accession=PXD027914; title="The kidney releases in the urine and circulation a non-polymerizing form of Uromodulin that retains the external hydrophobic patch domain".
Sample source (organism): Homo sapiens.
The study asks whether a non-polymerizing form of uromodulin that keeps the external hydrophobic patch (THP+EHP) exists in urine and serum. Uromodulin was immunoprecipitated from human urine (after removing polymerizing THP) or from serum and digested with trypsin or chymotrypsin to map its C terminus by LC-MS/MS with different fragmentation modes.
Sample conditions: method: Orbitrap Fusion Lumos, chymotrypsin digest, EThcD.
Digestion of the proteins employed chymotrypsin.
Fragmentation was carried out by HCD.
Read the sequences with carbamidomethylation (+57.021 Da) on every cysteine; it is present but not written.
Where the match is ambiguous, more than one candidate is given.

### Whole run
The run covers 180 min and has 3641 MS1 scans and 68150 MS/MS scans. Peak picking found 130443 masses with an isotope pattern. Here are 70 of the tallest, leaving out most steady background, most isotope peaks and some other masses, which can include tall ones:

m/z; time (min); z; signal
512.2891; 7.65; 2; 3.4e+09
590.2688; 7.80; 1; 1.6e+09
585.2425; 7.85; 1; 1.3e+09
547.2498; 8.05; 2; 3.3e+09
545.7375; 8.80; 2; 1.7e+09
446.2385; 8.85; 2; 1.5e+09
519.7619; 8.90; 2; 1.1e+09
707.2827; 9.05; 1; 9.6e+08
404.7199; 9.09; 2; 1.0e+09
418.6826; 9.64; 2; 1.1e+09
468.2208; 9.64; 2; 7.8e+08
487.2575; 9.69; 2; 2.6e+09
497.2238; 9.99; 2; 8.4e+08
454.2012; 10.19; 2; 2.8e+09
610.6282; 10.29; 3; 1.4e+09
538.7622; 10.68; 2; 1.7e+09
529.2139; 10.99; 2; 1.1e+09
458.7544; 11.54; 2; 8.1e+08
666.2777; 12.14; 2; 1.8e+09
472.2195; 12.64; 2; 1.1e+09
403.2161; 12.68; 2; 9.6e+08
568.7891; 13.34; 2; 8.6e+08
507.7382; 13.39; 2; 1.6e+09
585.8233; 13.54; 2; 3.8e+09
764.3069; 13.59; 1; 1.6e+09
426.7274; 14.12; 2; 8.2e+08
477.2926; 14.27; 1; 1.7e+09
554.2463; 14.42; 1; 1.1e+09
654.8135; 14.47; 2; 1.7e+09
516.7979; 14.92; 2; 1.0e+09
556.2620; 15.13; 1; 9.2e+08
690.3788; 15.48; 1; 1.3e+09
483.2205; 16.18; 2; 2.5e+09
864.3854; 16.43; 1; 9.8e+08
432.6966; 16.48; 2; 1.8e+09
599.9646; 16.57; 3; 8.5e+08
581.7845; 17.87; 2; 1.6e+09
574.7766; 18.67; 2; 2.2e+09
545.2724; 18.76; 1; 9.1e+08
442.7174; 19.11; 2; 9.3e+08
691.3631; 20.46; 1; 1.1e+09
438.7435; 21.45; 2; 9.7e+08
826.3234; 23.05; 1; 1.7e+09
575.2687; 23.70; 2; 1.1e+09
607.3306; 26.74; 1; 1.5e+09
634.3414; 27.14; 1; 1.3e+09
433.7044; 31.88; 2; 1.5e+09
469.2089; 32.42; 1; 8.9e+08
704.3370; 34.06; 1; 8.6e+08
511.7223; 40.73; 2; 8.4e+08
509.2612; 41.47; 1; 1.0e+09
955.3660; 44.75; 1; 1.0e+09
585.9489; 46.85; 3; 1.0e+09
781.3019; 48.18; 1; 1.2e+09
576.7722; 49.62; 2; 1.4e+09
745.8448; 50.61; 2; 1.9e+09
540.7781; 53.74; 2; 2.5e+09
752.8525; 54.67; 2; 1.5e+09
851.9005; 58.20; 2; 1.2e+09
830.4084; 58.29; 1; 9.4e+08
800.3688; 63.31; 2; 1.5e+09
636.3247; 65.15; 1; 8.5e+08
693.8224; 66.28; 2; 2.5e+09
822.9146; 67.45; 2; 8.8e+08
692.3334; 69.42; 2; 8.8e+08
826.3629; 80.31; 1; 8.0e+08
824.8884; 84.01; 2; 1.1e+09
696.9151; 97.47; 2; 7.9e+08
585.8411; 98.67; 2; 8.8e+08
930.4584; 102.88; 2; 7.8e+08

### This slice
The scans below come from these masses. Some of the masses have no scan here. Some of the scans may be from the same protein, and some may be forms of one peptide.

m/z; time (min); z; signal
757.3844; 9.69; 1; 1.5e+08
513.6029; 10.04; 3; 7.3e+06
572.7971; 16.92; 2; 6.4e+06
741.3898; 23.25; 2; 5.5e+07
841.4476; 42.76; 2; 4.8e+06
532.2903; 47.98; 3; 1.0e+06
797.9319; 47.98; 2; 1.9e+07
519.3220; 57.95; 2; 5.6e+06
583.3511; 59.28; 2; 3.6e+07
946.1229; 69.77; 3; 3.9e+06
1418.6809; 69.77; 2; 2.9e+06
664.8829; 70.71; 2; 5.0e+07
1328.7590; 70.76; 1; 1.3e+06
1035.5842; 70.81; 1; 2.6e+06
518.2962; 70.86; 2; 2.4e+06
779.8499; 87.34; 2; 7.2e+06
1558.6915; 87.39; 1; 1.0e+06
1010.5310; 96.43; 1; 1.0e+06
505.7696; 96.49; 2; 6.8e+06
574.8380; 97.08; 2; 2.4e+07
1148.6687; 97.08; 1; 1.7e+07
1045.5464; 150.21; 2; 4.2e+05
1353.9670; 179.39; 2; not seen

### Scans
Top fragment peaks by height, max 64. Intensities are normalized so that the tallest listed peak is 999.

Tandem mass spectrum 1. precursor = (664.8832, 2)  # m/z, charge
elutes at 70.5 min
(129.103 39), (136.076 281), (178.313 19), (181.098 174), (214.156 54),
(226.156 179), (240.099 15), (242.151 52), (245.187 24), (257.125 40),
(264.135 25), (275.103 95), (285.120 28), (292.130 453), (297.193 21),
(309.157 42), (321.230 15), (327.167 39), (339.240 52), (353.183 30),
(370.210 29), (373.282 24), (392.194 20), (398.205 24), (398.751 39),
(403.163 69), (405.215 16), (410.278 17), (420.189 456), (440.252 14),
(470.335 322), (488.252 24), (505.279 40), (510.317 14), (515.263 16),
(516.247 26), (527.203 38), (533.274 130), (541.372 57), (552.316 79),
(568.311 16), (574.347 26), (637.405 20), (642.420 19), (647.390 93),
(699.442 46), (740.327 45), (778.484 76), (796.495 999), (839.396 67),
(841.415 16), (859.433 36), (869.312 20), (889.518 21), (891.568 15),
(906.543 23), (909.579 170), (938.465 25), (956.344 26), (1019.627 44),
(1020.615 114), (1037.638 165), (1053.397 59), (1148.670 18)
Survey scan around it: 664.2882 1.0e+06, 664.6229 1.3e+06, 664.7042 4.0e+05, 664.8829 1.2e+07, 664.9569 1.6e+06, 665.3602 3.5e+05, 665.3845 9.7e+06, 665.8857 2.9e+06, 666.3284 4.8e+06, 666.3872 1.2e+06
Proposed peptides:
1. YQQLPGTAPKLL - 99%
From: Immunoglobulin lambda variable 1-40 (IGLV1-40, P01703) (or a close relative)
Peak labels:
(129.103 39) = n/a, (136.076 281) = immonium Y, (178.313 19) = n/a, (181.098 174) = n/a, (214.156 54) = int(QL-CO),
(226.156 179) = int(PK), (240.099 15) = n/a, (242.151 52) = int(QL), (245.187 24) = y2, (257.125 40) = int(QQ),
(264.135 25) = a2, (275.103 95) = b2-NH3, (285.120 28) = n/a, (292.130 453) = b2, (297.193 21) = int(APK),
(309.157 42) = n/a, (321.230 15) = n/a, (327.167 39) = int(PGTA), (339.240 52) = int(PKL), (353.183 30) = n/a,
(370.210 29) = int(QQL), (373.282 24) = y3, (392.194 20) = a3, (398.205 24) = n/a, (398.751 39) = y8^2,
(403.163 69) = b3-NH3, (405.215 16) = n/a, (410.278 17) = int(APKL), (420.189 456) = b3, (440.252 14) = n/a,
(470.335 322) = y4, (488.252 24) = n/a, (505.279 40) = a4, (510.317 14) = y10-H2O^2, (515.263 16) = b4-H2O,
(516.247 26) = b4-NH3, (527.203 38) = n/a, (533.274 130) = b4, (541.372 57) = y5, (552.316 79) = int(PGTAPK),
(568.311 16) = n/a, (574.347 26) = y11-H2O^2, (637.405 20) = n/a, (642.420 19) = y6, (647.390 93) = n/a,
(699.442 46) = y7, (740.327 45) = n/a, (778.484 76) = y8-H2O, (796.495 999) = y8, (839.396 67) = n/a,
(841.415 16) = b8-H2O, (859.433 36) = b8, (869.312 20) = n/a, (889.518 21) = n/a, (891.568 15) = y9-H2O,
(906.543 23) = n/a, (909.579 170) = y9, (938.465 25) = n/a, (956.344 26) = n/a, (1019.627 44) = y10-H2O,
(1020.615 114) = y10-NH3, (1037.638 165) = y10, (1053.397 59) = n/a, (1148.670 18) = y11-NH3

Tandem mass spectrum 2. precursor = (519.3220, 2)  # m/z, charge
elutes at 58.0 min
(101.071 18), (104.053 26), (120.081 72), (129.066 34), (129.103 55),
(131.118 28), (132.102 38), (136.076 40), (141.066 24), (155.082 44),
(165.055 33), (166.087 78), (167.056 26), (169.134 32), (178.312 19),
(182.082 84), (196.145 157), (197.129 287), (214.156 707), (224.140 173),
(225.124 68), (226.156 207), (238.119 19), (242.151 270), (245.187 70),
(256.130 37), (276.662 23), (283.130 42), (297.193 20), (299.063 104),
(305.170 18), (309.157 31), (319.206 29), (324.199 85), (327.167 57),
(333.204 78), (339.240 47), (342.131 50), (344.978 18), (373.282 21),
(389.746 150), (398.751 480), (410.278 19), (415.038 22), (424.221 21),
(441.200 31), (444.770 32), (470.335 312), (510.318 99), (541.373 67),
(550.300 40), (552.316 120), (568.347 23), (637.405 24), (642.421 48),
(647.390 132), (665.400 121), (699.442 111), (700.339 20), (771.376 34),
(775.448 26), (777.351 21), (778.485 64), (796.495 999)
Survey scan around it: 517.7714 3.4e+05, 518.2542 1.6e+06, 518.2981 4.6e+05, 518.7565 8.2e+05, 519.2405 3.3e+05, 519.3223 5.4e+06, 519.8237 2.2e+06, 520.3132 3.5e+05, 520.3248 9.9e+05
Relative to scan 1, the neutral mass is about 291.12 Da lighter. Shared peaks include scan 1's y2, y3, y4, y5, y6, y7, y8 and y8^2. Moved by the same mass: that scan's b4 to 242.151 (b2 here).
Proposed peptides:
1. QLPGTAPKLL - 99%
From: Immunoglobulin lambda variable 1-40 (IGLV1-40, P01703) (or a close relative)
Peak labels:
(101.071 18) = a1, (104.053 26) = n/a, (120.081 72) = n/a, (129.066 34) = n/a, (129.103 55) = n/a,
(131.118 28) = n/a, (132.102 38) = y1, (136.076 40) = n/a, (141.066 24) = n/a, (155.082 44) = int(PG),
(165.055 33) = n/a, (166.087 78) = n/a, (167.056 26) = n/a, (169.134 32) = n/a, (178.312 19) = n/a,
(182.082 84) = n/a, (196.145 157) = n/a, (197.129 287) = n/a, (214.156 707) = a2, (224.140 173) = b2-H2O,
(225.124 68) = b2-NH3, (226.156 207) = int(PK), (238.119 19) = int(PGT-H2O), (242.151 270) = b2, (245.187 70) = y2,
(256.130 37) = int(PGT), (276.662 23) = n/a, (283.130 42) = n/a, (297.193 20) = int(APK), (299.063 104) = n/a,
(305.170 18) = n/a, (309.157 31) = n/a, (319.206 29) = n/a, (324.199 85) = n/a, (327.167 57) = int(PGTA),
(333.204 78) = n/a, (339.240 47) = int(PKL), (342.131 50) = n/a, (344.978 18) = n/a, (373.282 21) = y3,
(389.746 150) = y8-H2O^2, (398.751 480) = y8^2, (410.278 19) = int(APKL), (415.038 22) = n/a, (424.221 21) = int(PGTAP),
(441.200 31) = n/a, (444.770 32) = b9-H2O^2, (470.335 312) = y4, (510.318 99) = precursor-H2O^2, (541.373 67) = y5,
(550.300 40) = b6-H2O, (552.316 120) = int(PGTAPK), (568.347 23) = n/a, (637.405 24) = n/a, (642.421 48) = y6,
(647.390 132) = n/a, (665.400 121) = n/a, (699.442 111) = y7, (700.339 20) = n/a, (771.376 34) = n/a,
(775.448 26) = b8-H2O, (777.351 21) = n/a, (778.485 64) = y8-H2O, (796.495 999) = y8

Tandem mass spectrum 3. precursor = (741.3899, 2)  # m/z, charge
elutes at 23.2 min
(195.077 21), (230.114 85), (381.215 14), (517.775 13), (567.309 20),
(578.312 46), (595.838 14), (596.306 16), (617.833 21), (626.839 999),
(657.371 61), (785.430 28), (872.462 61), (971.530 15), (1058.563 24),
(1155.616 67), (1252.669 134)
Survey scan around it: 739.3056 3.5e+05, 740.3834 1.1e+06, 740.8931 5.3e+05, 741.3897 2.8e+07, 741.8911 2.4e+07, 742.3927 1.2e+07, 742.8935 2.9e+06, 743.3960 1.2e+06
Proposed peptides:
1. TQPPSVSGAPGQRVT - 99%
From: Immunoglobulin lambda variable 1-40 (IGLV1-40, P01703) (or a close relative)
Peak labels:
(195.077 21) = n/a, (230.114 85) = b2, (381.215 14) = int(PPSV), (517.775 13) = n/a, (567.309 20) = n/a,
(578.312 46) = y12^2, (595.838 14) = n/a, (596.306 16) = n/a, (617.833 21) = y13-H2O^2, (626.839 999) = y13^2,
(657.371 61) = y6, (785.430 28) = y8, (872.462 61) = y9, (971.530 15) = y10, (1058.563 24) = y11,
(1155.616 67) = y12, (1252.669 134) = y13

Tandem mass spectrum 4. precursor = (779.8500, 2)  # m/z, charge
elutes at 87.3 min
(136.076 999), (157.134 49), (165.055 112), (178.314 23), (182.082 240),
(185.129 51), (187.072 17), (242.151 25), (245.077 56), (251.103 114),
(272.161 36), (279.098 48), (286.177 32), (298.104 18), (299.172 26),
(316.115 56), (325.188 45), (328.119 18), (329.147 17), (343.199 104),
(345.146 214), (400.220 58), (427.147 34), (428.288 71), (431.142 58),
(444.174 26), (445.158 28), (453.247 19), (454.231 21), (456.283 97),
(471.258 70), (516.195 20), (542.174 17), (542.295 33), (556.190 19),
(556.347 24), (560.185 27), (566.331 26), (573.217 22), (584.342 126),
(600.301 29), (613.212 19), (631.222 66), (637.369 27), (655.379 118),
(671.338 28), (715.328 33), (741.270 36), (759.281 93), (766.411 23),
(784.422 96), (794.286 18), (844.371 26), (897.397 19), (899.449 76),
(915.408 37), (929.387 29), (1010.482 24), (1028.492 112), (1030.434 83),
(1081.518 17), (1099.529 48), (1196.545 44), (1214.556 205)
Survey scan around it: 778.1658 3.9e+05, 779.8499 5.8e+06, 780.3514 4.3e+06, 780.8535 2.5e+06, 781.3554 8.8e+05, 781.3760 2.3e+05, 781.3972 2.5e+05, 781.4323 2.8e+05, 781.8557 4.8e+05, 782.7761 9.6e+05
Proposed peptides:
1. AITGLQAEDEADYY - 99%
From: Immunoglobulin lambda variable 1-40 (IGLV1-40, P01703)
Peak labels:
(136.076 999) = immonium Y, (157.134 49) = a2, (165.055 112) = n/a, (178.314 23) = n/a, (182.082 240) = y1,
(185.129 51) = b2, (187.072 17) = int(AD), (242.151 25) = int(LQ), (245.077 56) = int(ED), (251.103 114) = int(DY-CO),
(272.161 36) = int(ITG), (279.098 48) = int(DY), (286.177 32) = b3, (298.104 18) = int(AED-H2O), (299.172 26) = int(GLQ),
(316.115 56) = int(AED), (325.188 45) = b4-H2O, (328.119 18) = n/a, (329.147 17) = int(QAE), (343.199 104) = b4,
(345.146 214) = y2, (400.220 58) = int(TGLQ), (427.147 34) = n/a, (428.288 71) = a5, (431.142 58) = int(DEAD),
(444.174 26) = int(QAED), (445.158 28) = int(AEDE), (453.247 19) = n/a, (454.231 21) = n/a, (456.283 97) = b5,
(471.258 70) = n/a, (516.195 20) = n/a, (542.174 17) = n/a, (542.295 33) = n/a, (556.190 19) = n/a,
(556.347 24) = a6, (560.185 27) = n/a, (566.331 26) = b6-H2O, (573.217 22) = n/a, (584.342 126) = b6,
(600.301 29) = n/a, (613.212 19) = n/a, (631.222 66) = n/a, (637.369 27) = b7-H2O, (655.379 118) = b7,
(671.338 28) = n/a, (715.328 33) = n/a, (741.270 36) = n/a, (759.281 93) = n/a, (766.411 23) = b8-H2O,
(784.422 96) = b8, (794.286 18) = n/a, (844.371 26) = n/a, (897.397 19) = n/a, (899.449 76) = b9,
(915.408 37) = n/a, (929.387 29) = n/a, (1010.482 24) = b10-H2O, (1028.492 112) = b10, (1030.434 83) = n/a,
(1081.518 17) = b11-H2O, (1099.529 48) = b11, (1196.545 44) = b12-H2O, (1214.556 205) = b12

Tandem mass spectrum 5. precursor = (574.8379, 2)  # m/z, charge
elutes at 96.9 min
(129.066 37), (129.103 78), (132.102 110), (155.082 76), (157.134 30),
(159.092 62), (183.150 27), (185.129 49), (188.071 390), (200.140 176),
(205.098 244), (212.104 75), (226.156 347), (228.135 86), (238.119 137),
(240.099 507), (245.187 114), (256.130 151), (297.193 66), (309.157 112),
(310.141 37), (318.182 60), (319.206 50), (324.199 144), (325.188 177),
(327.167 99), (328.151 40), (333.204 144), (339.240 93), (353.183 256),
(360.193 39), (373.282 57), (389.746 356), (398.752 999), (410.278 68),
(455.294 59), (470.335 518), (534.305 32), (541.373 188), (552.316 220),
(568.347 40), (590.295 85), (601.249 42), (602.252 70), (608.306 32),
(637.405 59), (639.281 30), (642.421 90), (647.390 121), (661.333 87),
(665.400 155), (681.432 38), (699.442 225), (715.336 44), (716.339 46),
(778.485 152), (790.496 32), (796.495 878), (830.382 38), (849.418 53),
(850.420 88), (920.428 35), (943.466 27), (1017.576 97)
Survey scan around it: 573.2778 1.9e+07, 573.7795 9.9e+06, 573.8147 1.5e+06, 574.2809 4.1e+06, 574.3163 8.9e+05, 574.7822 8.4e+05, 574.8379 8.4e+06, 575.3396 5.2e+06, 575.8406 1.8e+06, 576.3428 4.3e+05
Against scan 2, the neutral mass is about 111.03 Da heavier. The peaks in common include that scan's y2, y3, y4, y5, y6, y7, y8 and y8^2. Moved by the same mass: scan 2's b2 to 353.183 (b3 here).
Proposed peptides:
1. [-17.0265]-QQLPGTAPKLL - 99%
From: Immunoglobulin lambda variable 1-40 (IGLV1-40, P01703) (or a close relative)
Peak labels:
(129.066 37) = n/a, (129.103 78) = n/a, (132.102 110) = y1, (155.082 76) = int(PG), (157.134 30) = n/a,
(159.092 62) = n/a, (183.150 27) = n/a, (185.129 49) = n/a, (188.071 390) = n/a, (200.140 176) = n/a,
(205.098 244) = n/a, (212.104 75) = a2, (226.156 347) = int(PK), (228.135 86) = n/a, (238.119 137) = int(PGT-H2O),
(240.099 507) = b2, (245.187 114) = y2, (256.130 151) = int(PGT), (297.193 66) = int(APK), (309.157 112) = n/a,
(310.141 37) = n/a, (318.182 60) = n/a, (319.206 50) = n/a, (324.199 144) = n/a, (325.188 177) = a3,
(327.167 99) = int(PGTA), (328.151 40) = n/a, (333.204 144) = n/a, (339.240 93) = int(PKL), (353.183 256) = b3,
(360.193 39) = n/a, (373.282 57) = y3, (389.746 356) = y8-H2O^2, (398.752 999) = y8^2, (410.278 68) = int(APKL),
(455.294 59) = y9^2, (470.335 518) = y4, (534.305 32) = n/a, (541.373 188) = y5, (552.316 220) = int(PGTAPK),
(568.347 40) = n/a, (590.295 85) = b6-H2O, (601.249 42) = n/a, (602.252 70) = n/a, (608.306 32) = b6,
(637.405 59) = n/a, (639.281 30) = n/a, (642.421 90) = y6, (647.390 121) = n/a, (661.333 87) = b7-H2O,
(665.400 155) = n/a, (681.432 38) = y7-H2O, (699.442 225) = y7, (715.336 44) = n/a, (716.339 46) = n/a,
(778.485 152) = y8-H2O, (790.496 32) = n/a, (796.495 878) = y8, (830.382 38) = n/a, (849.418 53) = n/a,
(850.420 88) = n/a, (920.428 35) = n/a, (943.466 27) = n/a, (1017.576 97) = b10

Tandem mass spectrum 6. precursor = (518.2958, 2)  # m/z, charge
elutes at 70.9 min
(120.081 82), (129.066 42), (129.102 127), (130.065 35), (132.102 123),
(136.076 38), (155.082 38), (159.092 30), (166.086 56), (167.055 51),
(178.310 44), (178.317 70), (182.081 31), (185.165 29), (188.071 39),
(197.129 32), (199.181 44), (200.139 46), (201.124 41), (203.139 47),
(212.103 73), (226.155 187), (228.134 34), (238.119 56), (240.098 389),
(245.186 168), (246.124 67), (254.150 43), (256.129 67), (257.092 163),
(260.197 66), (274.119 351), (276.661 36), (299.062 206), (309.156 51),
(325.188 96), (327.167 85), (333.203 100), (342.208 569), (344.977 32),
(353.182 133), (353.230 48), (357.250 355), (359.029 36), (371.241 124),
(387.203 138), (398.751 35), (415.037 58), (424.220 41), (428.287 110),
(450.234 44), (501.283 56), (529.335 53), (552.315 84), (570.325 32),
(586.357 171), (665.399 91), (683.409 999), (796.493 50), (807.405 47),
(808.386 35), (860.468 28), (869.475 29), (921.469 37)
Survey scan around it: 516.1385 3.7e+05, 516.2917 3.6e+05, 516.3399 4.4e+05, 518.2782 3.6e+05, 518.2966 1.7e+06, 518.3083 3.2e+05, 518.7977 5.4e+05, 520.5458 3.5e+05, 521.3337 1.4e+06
Relative to scan 5, the neutral mass is about 113.08 Da lighter. Recurring here: that scan's b2, b3 and y1. Moved by the same mass: scan 5's y3 to 260.197 (y2 here), y4 to 357.250 (y3 here), y5 to 428.287 (y4 here), y6 to 529.335 (y5 here), y7 to 586.357 (y6 here).
Proposed peptides:
1. [-17.0265]-QQLPGTAPKL - 99%
From: Immunoglobulin lambda variable 1-40 (IGLV1-40, P01703) (or a close relative)
Peak labels:
(120.081 82) = n/a, (129.066 42) = n/a, (129.102 127) = n/a, (130.065 35) = n/a, (132.102 123) = y1,
(136.076 38) = n/a, (155.082 38) = int(PG), (159.092 30) = n/a, (166.086 56) = n/a, (167.055 51) = n/a,
(178.310 44) = n/a, (178.317 70) = n/a, (182.081 31) = n/a, (185.165 29) = n/a, (188.071 39) = n/a,
(197.129 32) = n/a, (199.181 44) = n/a, (200.139 46) = n/a, (201.124 41) = n/a, (203.139 47) = n/a,
(212.103 73) = a2, (226.155 187) = int(PK), (228.134 34) = n/a, (238.119 56) = int(PGT-H2O), (240.098 389) = b2,
(245.186 168) = n/a, (246.124 67) = n/a, (254.150 43) = n/a, (256.129 67) = int(PGT), (257.092 163) = n/a,
(260.197 66) = y2, (274.119 351) = n/a, (276.661 36) = n/a, (299.062 206) = n/a, (309.156 51) = n/a,
(325.188 96) = a3, (327.167 85) = int(PGTA), (333.203 100) = y7-H2O^2, (342.208 569) = y7^2, (344.977 32) = n/a,
(353.182 133) = b3, (353.230 48) = n/a, (357.250 355) = y3, (359.029 36) = n/a, (371.241 124) = n/a,
(387.203 138) = n/a, (398.751 35) = y8^2, (415.037 58) = n/a, (424.220 41) = int(PGTAP), (428.287 110) = y4,
(450.234 44) = b4, (501.283 56) = n/a, (529.335 53) = y5, (552.315 84) = int(PGTAPK), (570.325 32) = n/a,
(586.357 171) = y6, (665.399 91) = y7-H2O, (683.409 999) = y7, (796.493 50) = y8, (807.405 47) = n/a,
(808.386 35) = n/a, (860.468 28) = n/a, (869.475 29) = n/a, (921.469 37) = n/a

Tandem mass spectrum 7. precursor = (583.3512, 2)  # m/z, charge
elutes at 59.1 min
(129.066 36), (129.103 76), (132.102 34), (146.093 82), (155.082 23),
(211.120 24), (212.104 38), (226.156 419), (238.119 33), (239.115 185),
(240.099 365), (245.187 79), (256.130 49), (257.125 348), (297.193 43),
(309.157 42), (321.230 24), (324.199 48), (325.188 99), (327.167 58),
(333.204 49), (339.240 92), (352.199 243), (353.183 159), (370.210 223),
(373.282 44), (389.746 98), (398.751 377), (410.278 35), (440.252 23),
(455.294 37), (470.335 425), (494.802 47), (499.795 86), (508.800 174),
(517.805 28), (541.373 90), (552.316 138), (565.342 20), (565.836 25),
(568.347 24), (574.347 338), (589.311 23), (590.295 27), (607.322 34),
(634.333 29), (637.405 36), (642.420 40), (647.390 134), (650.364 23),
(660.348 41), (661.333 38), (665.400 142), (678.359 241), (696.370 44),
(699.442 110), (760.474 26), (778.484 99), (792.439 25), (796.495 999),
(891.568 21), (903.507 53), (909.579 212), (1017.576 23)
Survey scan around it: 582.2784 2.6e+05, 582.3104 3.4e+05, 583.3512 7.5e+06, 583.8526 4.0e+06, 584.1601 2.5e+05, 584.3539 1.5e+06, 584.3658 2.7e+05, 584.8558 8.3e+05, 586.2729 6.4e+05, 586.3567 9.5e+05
Against scan 5, this peptide measures about 17.03 Da heavier. Recurring here: scan 5's y3, y4, y5, y6, y7, y8, y8^2 and y9^2. Shifted by that mass: scan 5's b2 to 257.125, b3 to 370.210.
Proposed peptides:
1. QQLPGTAPKLL - 99%
From: Immunoglobulin lambda variable 1-40 (IGLV1-40, P01703) (or a close relative)
Peak labels:
(129.066 36) = n/a, (129.103 76) = n/a, (132.102 34) = y1, (146.093 82) = n/a, (155.082 23) = int(PG),
(211.120 24) = n/a, (212.104 38) = n/a, (226.156 419) = int(PK), (238.119 33) = int(PGT-H2O), (239.115 185) = b2-H2O,
(240.099 365) = b2-NH3, (245.187 79) = y2, (256.130 49) = int(PGT), (257.125 348) = b2, (297.193 43) = int(APK),
(309.157 42) = n/a, (321.230 24) = n/a, (324.199 48) = n/a, (325.188 99) = n/a, (327.167 58) = int(PGTA),
(333.204 49) = n/a, (339.240 92) = int(PKL), (352.199 243) = b3-H2O, (353.183 159) = b3-NH3, (370.210 223) = b3,
(373.282 44) = y3, (389.746 98) = y8-H2O^2, (398.751 377) = y8^2, (410.278 35) = int(APKL), (440.252 23) = n/a,
(455.294 37) = y9^2, (470.335 425) = y4, (494.802 47) = n/a, (499.795 86) = n/a, (508.800 174) = b10-H2O^2,
(517.805 28) = b10^2, (541.373 90) = y5, (552.316 138) = int(PGTAPK), (565.342 20) = n/a, (565.836 25) = n/a,
(568.347 24) = n/a, (574.347 338) = precursor-H2O^2, (589.311 23) = n/a, (590.295 27) = n/a, (607.322 34) = b6-H2O,
(634.333 29) = n/a, (637.405 36) = n/a, (642.420 40) = y6, (647.390 134) = n/a, (650.364 23) = n/a,
(660.348 41) = n/a, (661.333 38) = n/a, (665.400 142) = n/a, (678.359 241) = b7-H2O, (696.370 44) = b7,
(699.442 110) = y7, (760.474 26) = n/a, (778.484 99) = y8-H2O, (792.439 25) = n/a, (796.495 999) = y8,
(891.568 21) = y9-H2O, (903.507 53) = b9-H2O, (909.579 212) = y9, (1017.576 23) = b10-NH3

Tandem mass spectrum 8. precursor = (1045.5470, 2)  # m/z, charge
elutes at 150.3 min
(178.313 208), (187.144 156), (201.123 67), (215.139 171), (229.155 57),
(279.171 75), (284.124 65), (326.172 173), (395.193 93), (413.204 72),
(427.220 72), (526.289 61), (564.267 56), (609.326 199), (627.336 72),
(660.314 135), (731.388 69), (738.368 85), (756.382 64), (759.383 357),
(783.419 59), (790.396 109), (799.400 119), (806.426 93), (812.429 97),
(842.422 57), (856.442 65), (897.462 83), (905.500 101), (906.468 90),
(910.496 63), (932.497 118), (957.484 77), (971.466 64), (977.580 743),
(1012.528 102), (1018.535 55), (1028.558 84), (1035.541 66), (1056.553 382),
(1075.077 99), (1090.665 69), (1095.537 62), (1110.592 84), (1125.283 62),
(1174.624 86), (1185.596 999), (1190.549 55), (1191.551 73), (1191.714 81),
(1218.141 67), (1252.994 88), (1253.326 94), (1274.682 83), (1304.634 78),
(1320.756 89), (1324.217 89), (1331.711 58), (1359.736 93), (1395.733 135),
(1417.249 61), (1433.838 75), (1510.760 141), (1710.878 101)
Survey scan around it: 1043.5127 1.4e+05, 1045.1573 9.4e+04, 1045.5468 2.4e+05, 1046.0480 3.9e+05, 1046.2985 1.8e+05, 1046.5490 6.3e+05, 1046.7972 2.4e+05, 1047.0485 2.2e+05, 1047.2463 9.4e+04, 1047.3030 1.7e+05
Proposed peptides:
1. TIECRVPTVEPLDSLTLF - 99%
From: Intercellular adhesion molecule 2 (ICAM2, P13598)
Peak labels:
(178.313 208) = n/a, (187.144 156) = a2, (201.123 67) = int(TV), (215.139 171) = b2, (229.155 57) = n/a,
(279.171 75) = y2, (284.124 65) = n/a, (326.172 173) = b3-H2O, (395.193 93) = n/a, (413.204 72) = int(PLDS),
(427.220 72) = int(PTVE), (526.289 61) = int(PLDSL), (564.267 56) = n/a, (609.326 199) = n/a, (627.336 72) = int(PLDSLT),
(660.314 135) = b5, (731.388 69) = a6, (738.368 85) = n/a, (756.382 64) = n/a, (759.383 357) = b6,
(783.419 59) = n/a, (790.396 109) = b14-H2O^2, (799.400 119) = b14^2, (806.426 93) = n/a, (812.429 97) = n/a,
(842.422 57) = n/a, (856.442 65) = b7, (897.462 83) = b16-H2O^2, (905.500 101) = y8, (906.468 90) = b16^2,
(910.496 63) = n/a, (932.497 118) = n/a, (957.484 77) = b8, (971.466 64) = n/a, (977.580 743) = n/a,
(1012.528 102) = n/a, (1018.535 55) = n/a, (1028.558 84) = a9, (1035.541 66) = n/a, (1056.553 382) = b9,
(1075.077 99) = n/a, (1090.665 69) = n/a, (1095.537 62) = n/a, (1110.592 84) = n/a, (1125.283 62) = n/a,
(1174.624 86) = n/a, (1185.596 999) = b10, (1190.549 55) = n/a, (1191.551 73) = n/a, (1191.714 81) = n/a,
(1218.141 67) = n/a, (1252.994 88) = n/a, (1253.326 94) = n/a, (1274.682 83) = n/a, (1304.634 78) = n/a,
(1320.756 89) = n/a, (1324.217 89) = n/a, (1331.711 58) = y12, (1359.736 93) = n/a, (1395.733 135) = b12,
(1417.249 61) = n/a, (1433.838 75) = n/a, (1510.760 141) = b13, (1710.878 101) = b15

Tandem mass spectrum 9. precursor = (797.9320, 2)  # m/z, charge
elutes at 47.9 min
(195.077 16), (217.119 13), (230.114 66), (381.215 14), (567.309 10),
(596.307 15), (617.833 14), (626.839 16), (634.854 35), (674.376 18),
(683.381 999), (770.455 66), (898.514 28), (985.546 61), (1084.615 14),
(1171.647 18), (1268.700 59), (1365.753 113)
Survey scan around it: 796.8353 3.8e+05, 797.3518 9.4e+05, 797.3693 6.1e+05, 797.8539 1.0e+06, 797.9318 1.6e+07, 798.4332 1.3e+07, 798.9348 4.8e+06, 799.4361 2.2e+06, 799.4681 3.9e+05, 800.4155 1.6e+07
Compared with scan 3, the neutral mass is about 113.08 Da heavier. Shared peaks include that scan's b2. Shifted by that mass: that scan's y6 to 770.455 (y7 here), y8 to 898.514 (y9 here), y9 to 985.546 (y10 here), y10 to 1084.615 (y11 here), y11 to 1171.647 (y12 here).
Proposed peptides:
1. TQPPSVSGAPGQRVTI - 90%
From: Immunoglobulin lambda variable 1-40 (IGLV1-40, P01703) (or a close relative)
Peak labels:
(195.077 16) = n/a, (217.119 13) = n/a, (230.114 66) = b2, (381.215 14) = int(PPSV), (567.309 10) = n/a,
(596.307 15) = n/a, (617.833 14) = n/a, (626.839 16) = n/a, (634.854 35) = y13^2, (674.376 18) = y14-H2O^2,
(683.381 999) = y14^2, (770.455 66) = y7, (898.514 28) = y9, (985.546 61) = y10, (1084.615 14) = y11,
(1171.647 18) = y12, (1268.700 59) = y13, (1365.753 113) = y14

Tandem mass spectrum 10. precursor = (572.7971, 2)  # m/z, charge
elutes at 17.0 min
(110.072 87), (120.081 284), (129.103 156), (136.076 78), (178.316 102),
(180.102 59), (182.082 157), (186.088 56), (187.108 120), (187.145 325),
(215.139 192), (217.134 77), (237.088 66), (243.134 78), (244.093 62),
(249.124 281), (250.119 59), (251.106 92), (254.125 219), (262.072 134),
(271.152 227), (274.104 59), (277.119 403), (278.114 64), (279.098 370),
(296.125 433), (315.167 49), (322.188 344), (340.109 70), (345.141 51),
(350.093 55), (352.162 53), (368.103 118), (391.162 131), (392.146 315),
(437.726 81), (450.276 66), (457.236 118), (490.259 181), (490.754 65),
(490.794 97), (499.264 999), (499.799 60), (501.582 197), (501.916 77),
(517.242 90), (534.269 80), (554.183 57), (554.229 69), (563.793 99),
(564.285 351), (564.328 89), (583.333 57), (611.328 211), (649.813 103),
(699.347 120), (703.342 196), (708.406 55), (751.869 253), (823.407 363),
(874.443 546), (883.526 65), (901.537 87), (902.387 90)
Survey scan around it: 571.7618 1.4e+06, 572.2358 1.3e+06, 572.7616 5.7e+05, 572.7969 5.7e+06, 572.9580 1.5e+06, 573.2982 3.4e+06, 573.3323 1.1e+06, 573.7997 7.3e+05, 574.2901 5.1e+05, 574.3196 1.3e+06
Proposed peptides:
1. NRPSGVPDRF - 75%
From: Immunoglobulin lambda variable 1-40 (IGLV1-40, P01703) (or a close relative), if the peptide is right
Peak labels:
(110.072 87) = n/a, (120.081 284) = immonium F, (129.103 156) = n/a, (136.076 78) = n/a, (178.316 102) = n/a,
(180.102 59) = n/a, (182.082 157) = n/a, (186.088 56) = n/a, (187.108 120) = n/a, (187.145 325) = n/a,
(215.139 192) = n/a, (217.134 77) = n/a, (237.088 66) = n/a, (243.134 78) = n/a, (244.093 62) = n/a,
(249.124 281) = n/a, (250.119 59) = n/a, (251.106 92) = n/a, (254.125 219) = b2-NH3, (262.072 134) = n/a,
(271.152 227) = b2, (274.104 59) = n/a, (277.119 403) = n/a, (278.114 64) = n/a, (279.098 370) = n/a,
(296.125 433) = n/a, (315.167 49) = n/a, (322.188 344) = y2, (340.109 70) = n/a, (345.141 51) = n/a,
(350.093 55) = n/a, (352.162 53) = n/a, (368.103 118) = n/a, (391.162 131) = n/a, (392.146 315) = n/a,
(437.726 81) = y8^2, (450.276 66) = n/a, (457.236 118) = n/a, (490.259 181) = b9^2, (490.754 65) = n/a,
(490.794 97) = n/a, (499.264 999) = n/a, (499.799 60) = n/a, (501.582 197) = n/a, (501.916 77) = n/a,
(517.242 90) = y4-NH3, (534.269 80) = y4, (554.183 57) = n/a, (554.229 69) = n/a, (563.793 99) = precursor-H2O^2,
(564.285 351) = precursor-NH3^2, (564.328 89) = n/a, (583.333 57) = a6, (611.328 211) = b6, (649.813 103) = n/a,
(699.347 120) = n/a, (703.342 196) = n/a, (708.406 55) = n/a, (751.869 253) = n/a, (823.407 363) = b8,
(874.443 546) = y8, (883.526 65) = n/a, (901.537 87) = n/a, (902.387 90) = n/a

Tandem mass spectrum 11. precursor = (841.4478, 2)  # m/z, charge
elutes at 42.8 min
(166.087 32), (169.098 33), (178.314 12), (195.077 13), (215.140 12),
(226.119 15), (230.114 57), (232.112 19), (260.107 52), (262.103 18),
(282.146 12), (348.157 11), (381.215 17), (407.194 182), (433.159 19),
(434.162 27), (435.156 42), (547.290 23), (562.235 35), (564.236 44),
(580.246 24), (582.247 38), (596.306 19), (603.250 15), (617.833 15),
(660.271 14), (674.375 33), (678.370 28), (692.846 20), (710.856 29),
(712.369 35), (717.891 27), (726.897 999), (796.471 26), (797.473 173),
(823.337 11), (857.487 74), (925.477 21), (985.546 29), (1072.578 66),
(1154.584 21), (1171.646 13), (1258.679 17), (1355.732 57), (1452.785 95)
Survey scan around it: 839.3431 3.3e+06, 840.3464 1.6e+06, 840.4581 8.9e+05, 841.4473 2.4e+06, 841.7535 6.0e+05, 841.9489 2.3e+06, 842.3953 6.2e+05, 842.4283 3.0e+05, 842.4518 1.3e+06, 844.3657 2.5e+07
Against scan 9, this peptide measures about 87.03 Da heavier. The peaks in common include that scan's b2. Moved by the same mass: scan 9's y7 to 857.487 (y8 here), y9 to 985.546 (y10 here), y10 to 1072.578 (y11 here), y11 to 1171.646 (y12 here), y12 to 1258.679 (y13 here).
Proposed peptides:
1. TQPPSVSGAPGQRVTIS - 90%
From: Immunoglobulin lambda variable 1-40 (IGLV1-40, P01703) (or a close relative)
Peak labels:
(166.087 32) = n/a, (169.098 33) = int(AP), (178.314 12) = n/a, (195.077 13) = n/a, (215.140 12) = int(TI),
(226.119 15) = int(QP), (230.114 57) = b2, (232.112 19) = n/a, (260.107 52) = n/a, (262.103 18) = n/a,
(282.146 12) = int(PPS), (348.157 11) = n/a, (381.215 17) = int(PPSV), (407.194 182) = b4-NH3, (433.159 19) = n/a,
(434.162 27) = n/a, (435.156 42) = n/a, (547.290 23) = n/a, (562.235 35) = n/a, (564.236 44) = n/a,
(580.246 24) = n/a, (582.247 38) = n/a, (596.306 19) = n/a, (603.250 15) = n/a, (617.833 15) = n/a,
(660.271 14) = n/a, (674.375 33) = n/a, (678.370 28) = y14^2, (692.846 20) = n/a, (710.856 29) = n/a,
(712.369 35) = n/a, (717.891 27) = y15-H2O^2, (726.897 999) = y15^2, (796.471 26) = n/a, (797.473 173) = n/a,
(823.337 11) = n/a, (857.487 74) = y8, (925.477 21) = n/a, (985.546 29) = y10, (1072.578 66) = y11,
(1154.584 21) = n/a, (1171.646 13) = y12, (1258.679 17) = y13, (1355.732 57) = y14, (1452.785 95) = y15

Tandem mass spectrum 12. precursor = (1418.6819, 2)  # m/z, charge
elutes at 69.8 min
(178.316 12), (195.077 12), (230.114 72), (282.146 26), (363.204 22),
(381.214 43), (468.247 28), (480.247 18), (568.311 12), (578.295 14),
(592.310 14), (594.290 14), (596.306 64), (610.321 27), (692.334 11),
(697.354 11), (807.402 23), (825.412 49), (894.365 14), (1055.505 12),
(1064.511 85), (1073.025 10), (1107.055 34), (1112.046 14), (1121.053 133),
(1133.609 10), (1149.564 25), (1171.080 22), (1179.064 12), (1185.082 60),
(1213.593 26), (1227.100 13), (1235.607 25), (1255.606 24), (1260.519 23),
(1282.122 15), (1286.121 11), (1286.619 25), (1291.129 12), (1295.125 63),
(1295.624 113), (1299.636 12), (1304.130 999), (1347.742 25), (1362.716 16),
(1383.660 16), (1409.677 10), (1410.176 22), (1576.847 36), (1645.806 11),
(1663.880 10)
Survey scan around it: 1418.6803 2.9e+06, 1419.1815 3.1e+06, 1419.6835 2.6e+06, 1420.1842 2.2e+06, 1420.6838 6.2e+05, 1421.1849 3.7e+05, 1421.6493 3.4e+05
Compared with scan 11, the neutral mass is about 1154.47 Da heavier. Shared peaks include that scan's b2. Shifted by that mass, divided by the ion's charge: that scan's y14^2 to 1255.606 (y26^2 here), y15^2 to 1304.130 (y27^2 here).
Proposed peptides:
1. TQPPSVSGAPGQRVTISCTGSSSNIGAGY - 90%
From: Immunoglobulin lambda variable 1-40 (IGLV1-40, P01703) (or a close relative)
Peak labels:
(178.316 12) = n/a, (195.077 12) = n/a, (230.114 72) = b2, (282.146 26) = int(PPS), (363.204 22) = n/a,
(381.214 43) = int(PPSV), (468.247 28) = int(PPSVS), (480.247 18) = y5, (568.311 12) = n/a, (578.295 14) = n/a,
(592.310 14) = b6-H2O, (594.290 14) = y6, (596.306 64) = n/a, (610.321 27) = b6, (692.334 11) = n/a,
(697.354 11) = b7, (807.402 23) = b9-H2O, (825.412 49) = b9, (894.365 14) = n/a, (1055.505 12) = n/a,
(1064.511 85) = n/a, (1073.025 10) = n/a, (1107.055 34) = n/a, (1112.046 14) = n/a, (1121.053 133) = n/a,
(1133.609 10) = n/a, (1149.564 25) = n/a, (1171.080 22) = n/a, (1179.064 12) = b24^2, (1185.082 60) = n/a,
(1213.593 26) = n/a, (1227.100 13) = b25-NH3^2, (1235.607 25) = b25^2, (1255.606 24) = y26^2, (1260.519 23) = y13,
(1282.122 15) = n/a, (1286.121 11) = n/a, (1286.619 25) = n/a, (1291.129 12) = b27-NH3^2, (1295.125 63) = y27-H2O^2,
(1295.624 113) = y27-NH3^2, (1299.636 12) = b27^2, (1304.130 999) = y27^2, (1347.742 25) = n/a, (1362.716 16) = b14,
(1383.660 16) = n/a, (1409.677 10) = precursor-H2O^2, (1410.176 22) = precursor-NH3^2, (1576.847 36) = b16, (1645.806 11) = n/a,
(1663.880 10) = b17

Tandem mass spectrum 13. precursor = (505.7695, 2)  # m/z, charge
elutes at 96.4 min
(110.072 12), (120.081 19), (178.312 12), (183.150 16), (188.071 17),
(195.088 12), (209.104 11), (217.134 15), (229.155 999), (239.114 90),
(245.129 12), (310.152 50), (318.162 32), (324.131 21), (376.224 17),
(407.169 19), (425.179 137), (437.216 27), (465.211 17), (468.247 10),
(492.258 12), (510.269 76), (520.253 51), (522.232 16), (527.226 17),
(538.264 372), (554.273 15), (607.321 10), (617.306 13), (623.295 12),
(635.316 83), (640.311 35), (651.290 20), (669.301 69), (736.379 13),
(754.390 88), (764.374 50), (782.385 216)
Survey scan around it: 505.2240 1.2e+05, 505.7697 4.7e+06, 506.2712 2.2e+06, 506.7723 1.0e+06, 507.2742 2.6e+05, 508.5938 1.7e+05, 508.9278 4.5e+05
Proposed peptides:
1. THADLPFPL - 99%
Peak labels:
(110.072 12) = immonium H, (120.081 19) = immonium F, (178.312 12) = n/a, (183.150 16) = n/a, (188.071 17) = n/a,
(195.088 12) = n/a, (209.104 11) = int(HA), (217.134 15) = int(PF-CO), (229.155 999) = y2, (239.114 90) = b2,
(245.129 12) = int(PF), (310.152 50) = b3, (318.162 32) = b6^2, (324.131 21) = int(HAD), (376.224 17) = y3,
(407.169 19) = b4-H2O, (425.179 137) = b4, (437.216 27) = int(HADL), (465.211 17) = n/a, (468.247 10) = n/a,
(492.258 12) = n/a, (510.269 76) = a5, (520.253 51) = b5-H2O, (522.232 16) = n/a, (527.226 17) = n/a,
(538.264 372) = b5, (554.273 15) = n/a, (607.321 10) = a6, (617.306 13) = b6-H2O, (623.295 12) = n/a,
(635.316 83) = b6, (640.311 35) = n/a, (651.290 20) = n/a, (669.301 69) = n/a, (736.379 13) = n/a,
(754.390 88) = a7, (764.374 50) = b7-H2O, (782.385 216) = b7

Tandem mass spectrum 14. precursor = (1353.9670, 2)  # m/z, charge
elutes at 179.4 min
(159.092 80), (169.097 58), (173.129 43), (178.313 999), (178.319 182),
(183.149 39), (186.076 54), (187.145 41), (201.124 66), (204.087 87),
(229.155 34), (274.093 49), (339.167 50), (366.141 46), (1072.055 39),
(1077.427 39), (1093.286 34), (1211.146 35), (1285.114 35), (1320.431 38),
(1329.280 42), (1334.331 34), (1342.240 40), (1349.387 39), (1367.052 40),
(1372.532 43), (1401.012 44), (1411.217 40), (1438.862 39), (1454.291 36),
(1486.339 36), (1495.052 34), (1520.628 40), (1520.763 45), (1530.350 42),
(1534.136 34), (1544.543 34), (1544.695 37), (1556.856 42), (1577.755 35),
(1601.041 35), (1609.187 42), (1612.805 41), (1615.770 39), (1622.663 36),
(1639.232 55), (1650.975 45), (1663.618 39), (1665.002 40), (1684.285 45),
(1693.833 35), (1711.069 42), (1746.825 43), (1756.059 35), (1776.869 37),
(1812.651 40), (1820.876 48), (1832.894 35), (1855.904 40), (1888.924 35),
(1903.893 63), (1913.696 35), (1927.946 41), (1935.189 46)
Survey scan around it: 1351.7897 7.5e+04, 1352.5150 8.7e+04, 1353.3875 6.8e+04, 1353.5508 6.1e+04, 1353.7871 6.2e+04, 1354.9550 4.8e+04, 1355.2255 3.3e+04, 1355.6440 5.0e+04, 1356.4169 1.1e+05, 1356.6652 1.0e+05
Proposed peptides: none found

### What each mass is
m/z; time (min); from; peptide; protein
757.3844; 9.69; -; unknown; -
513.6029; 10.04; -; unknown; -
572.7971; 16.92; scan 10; NRPSGVPDRF (uncertain); IGLV1-40 (or a close relative), if the peptide is right
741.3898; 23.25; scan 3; TQPPSVSGAPGQRVT; IGLV1-40 (or a close relative)
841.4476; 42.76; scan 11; TQPPSVSGAPGQRVTIS; IGLV1-40 (or a close relative)
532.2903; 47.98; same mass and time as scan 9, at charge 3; TQPPSVSGAPGQRVTI; IGLV1-40 (or a close relative)
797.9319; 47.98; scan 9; TQPPSVSGAPGQRVTI; IGLV1-40 (or a close relative)
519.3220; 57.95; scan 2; QLPGTAPKLL; IGLV1-40 (or a close relative)
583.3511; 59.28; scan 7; QQLPGTAPKLL; IGLV1-40 (or a close relative)
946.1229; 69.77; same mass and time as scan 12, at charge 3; TQPPSVSGAPGQRVTISCTGSSSNIGAGY; IGLV1-40 (or a close relative)
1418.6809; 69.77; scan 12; TQPPSVSGAPGQRVTISCTGSSSNIGAGY; IGLV1-40 (or a close relative)
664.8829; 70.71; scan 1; YQQLPGTAPKLL; IGLV1-40 (or a close relative)
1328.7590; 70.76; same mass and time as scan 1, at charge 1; YQQLPGTAPKLL; IGLV1-40 (or a close relative)
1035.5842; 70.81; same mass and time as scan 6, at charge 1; [-17.0265]-QQLPGTAPKL; IGLV1-40 (or a close relative)
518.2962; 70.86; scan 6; [-17.0265]-QQLPGTAPKL; IGLV1-40 (or a close relative)
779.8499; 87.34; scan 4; AITGLQAEDEADYY; IGLV1-40
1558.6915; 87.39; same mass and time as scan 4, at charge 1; AITGLQAEDEADYY; IGLV1-40
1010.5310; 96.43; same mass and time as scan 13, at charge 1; THADLPFPL; -
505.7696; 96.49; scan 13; THADLPFPL; -
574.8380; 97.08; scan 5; [-17.0265]-QQLPGTAPKLL; IGLV1-40 (or a close relative)
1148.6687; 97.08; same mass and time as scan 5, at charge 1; [-17.0265]-QQLPGTAPKLL; IGLV1-40 (or a close relative)
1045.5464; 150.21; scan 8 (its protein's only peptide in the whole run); TIECRVPTVEPLDSLTLF; ICAM2 (rests on one peptide)
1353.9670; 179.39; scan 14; unknown; -

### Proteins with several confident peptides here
- Scans 1, 2, 3, 4, 5, 6, 7, 9, 11 and 12: 9 peptides of Immunoglobulin lambda variable 1-40 (IGLV1-40, P01703). These scans cover residues 24-52, 57-68 and 95-108 of its 118 residues. 8 of the peptides could also come from a close relative. Scan 10 may belong here too.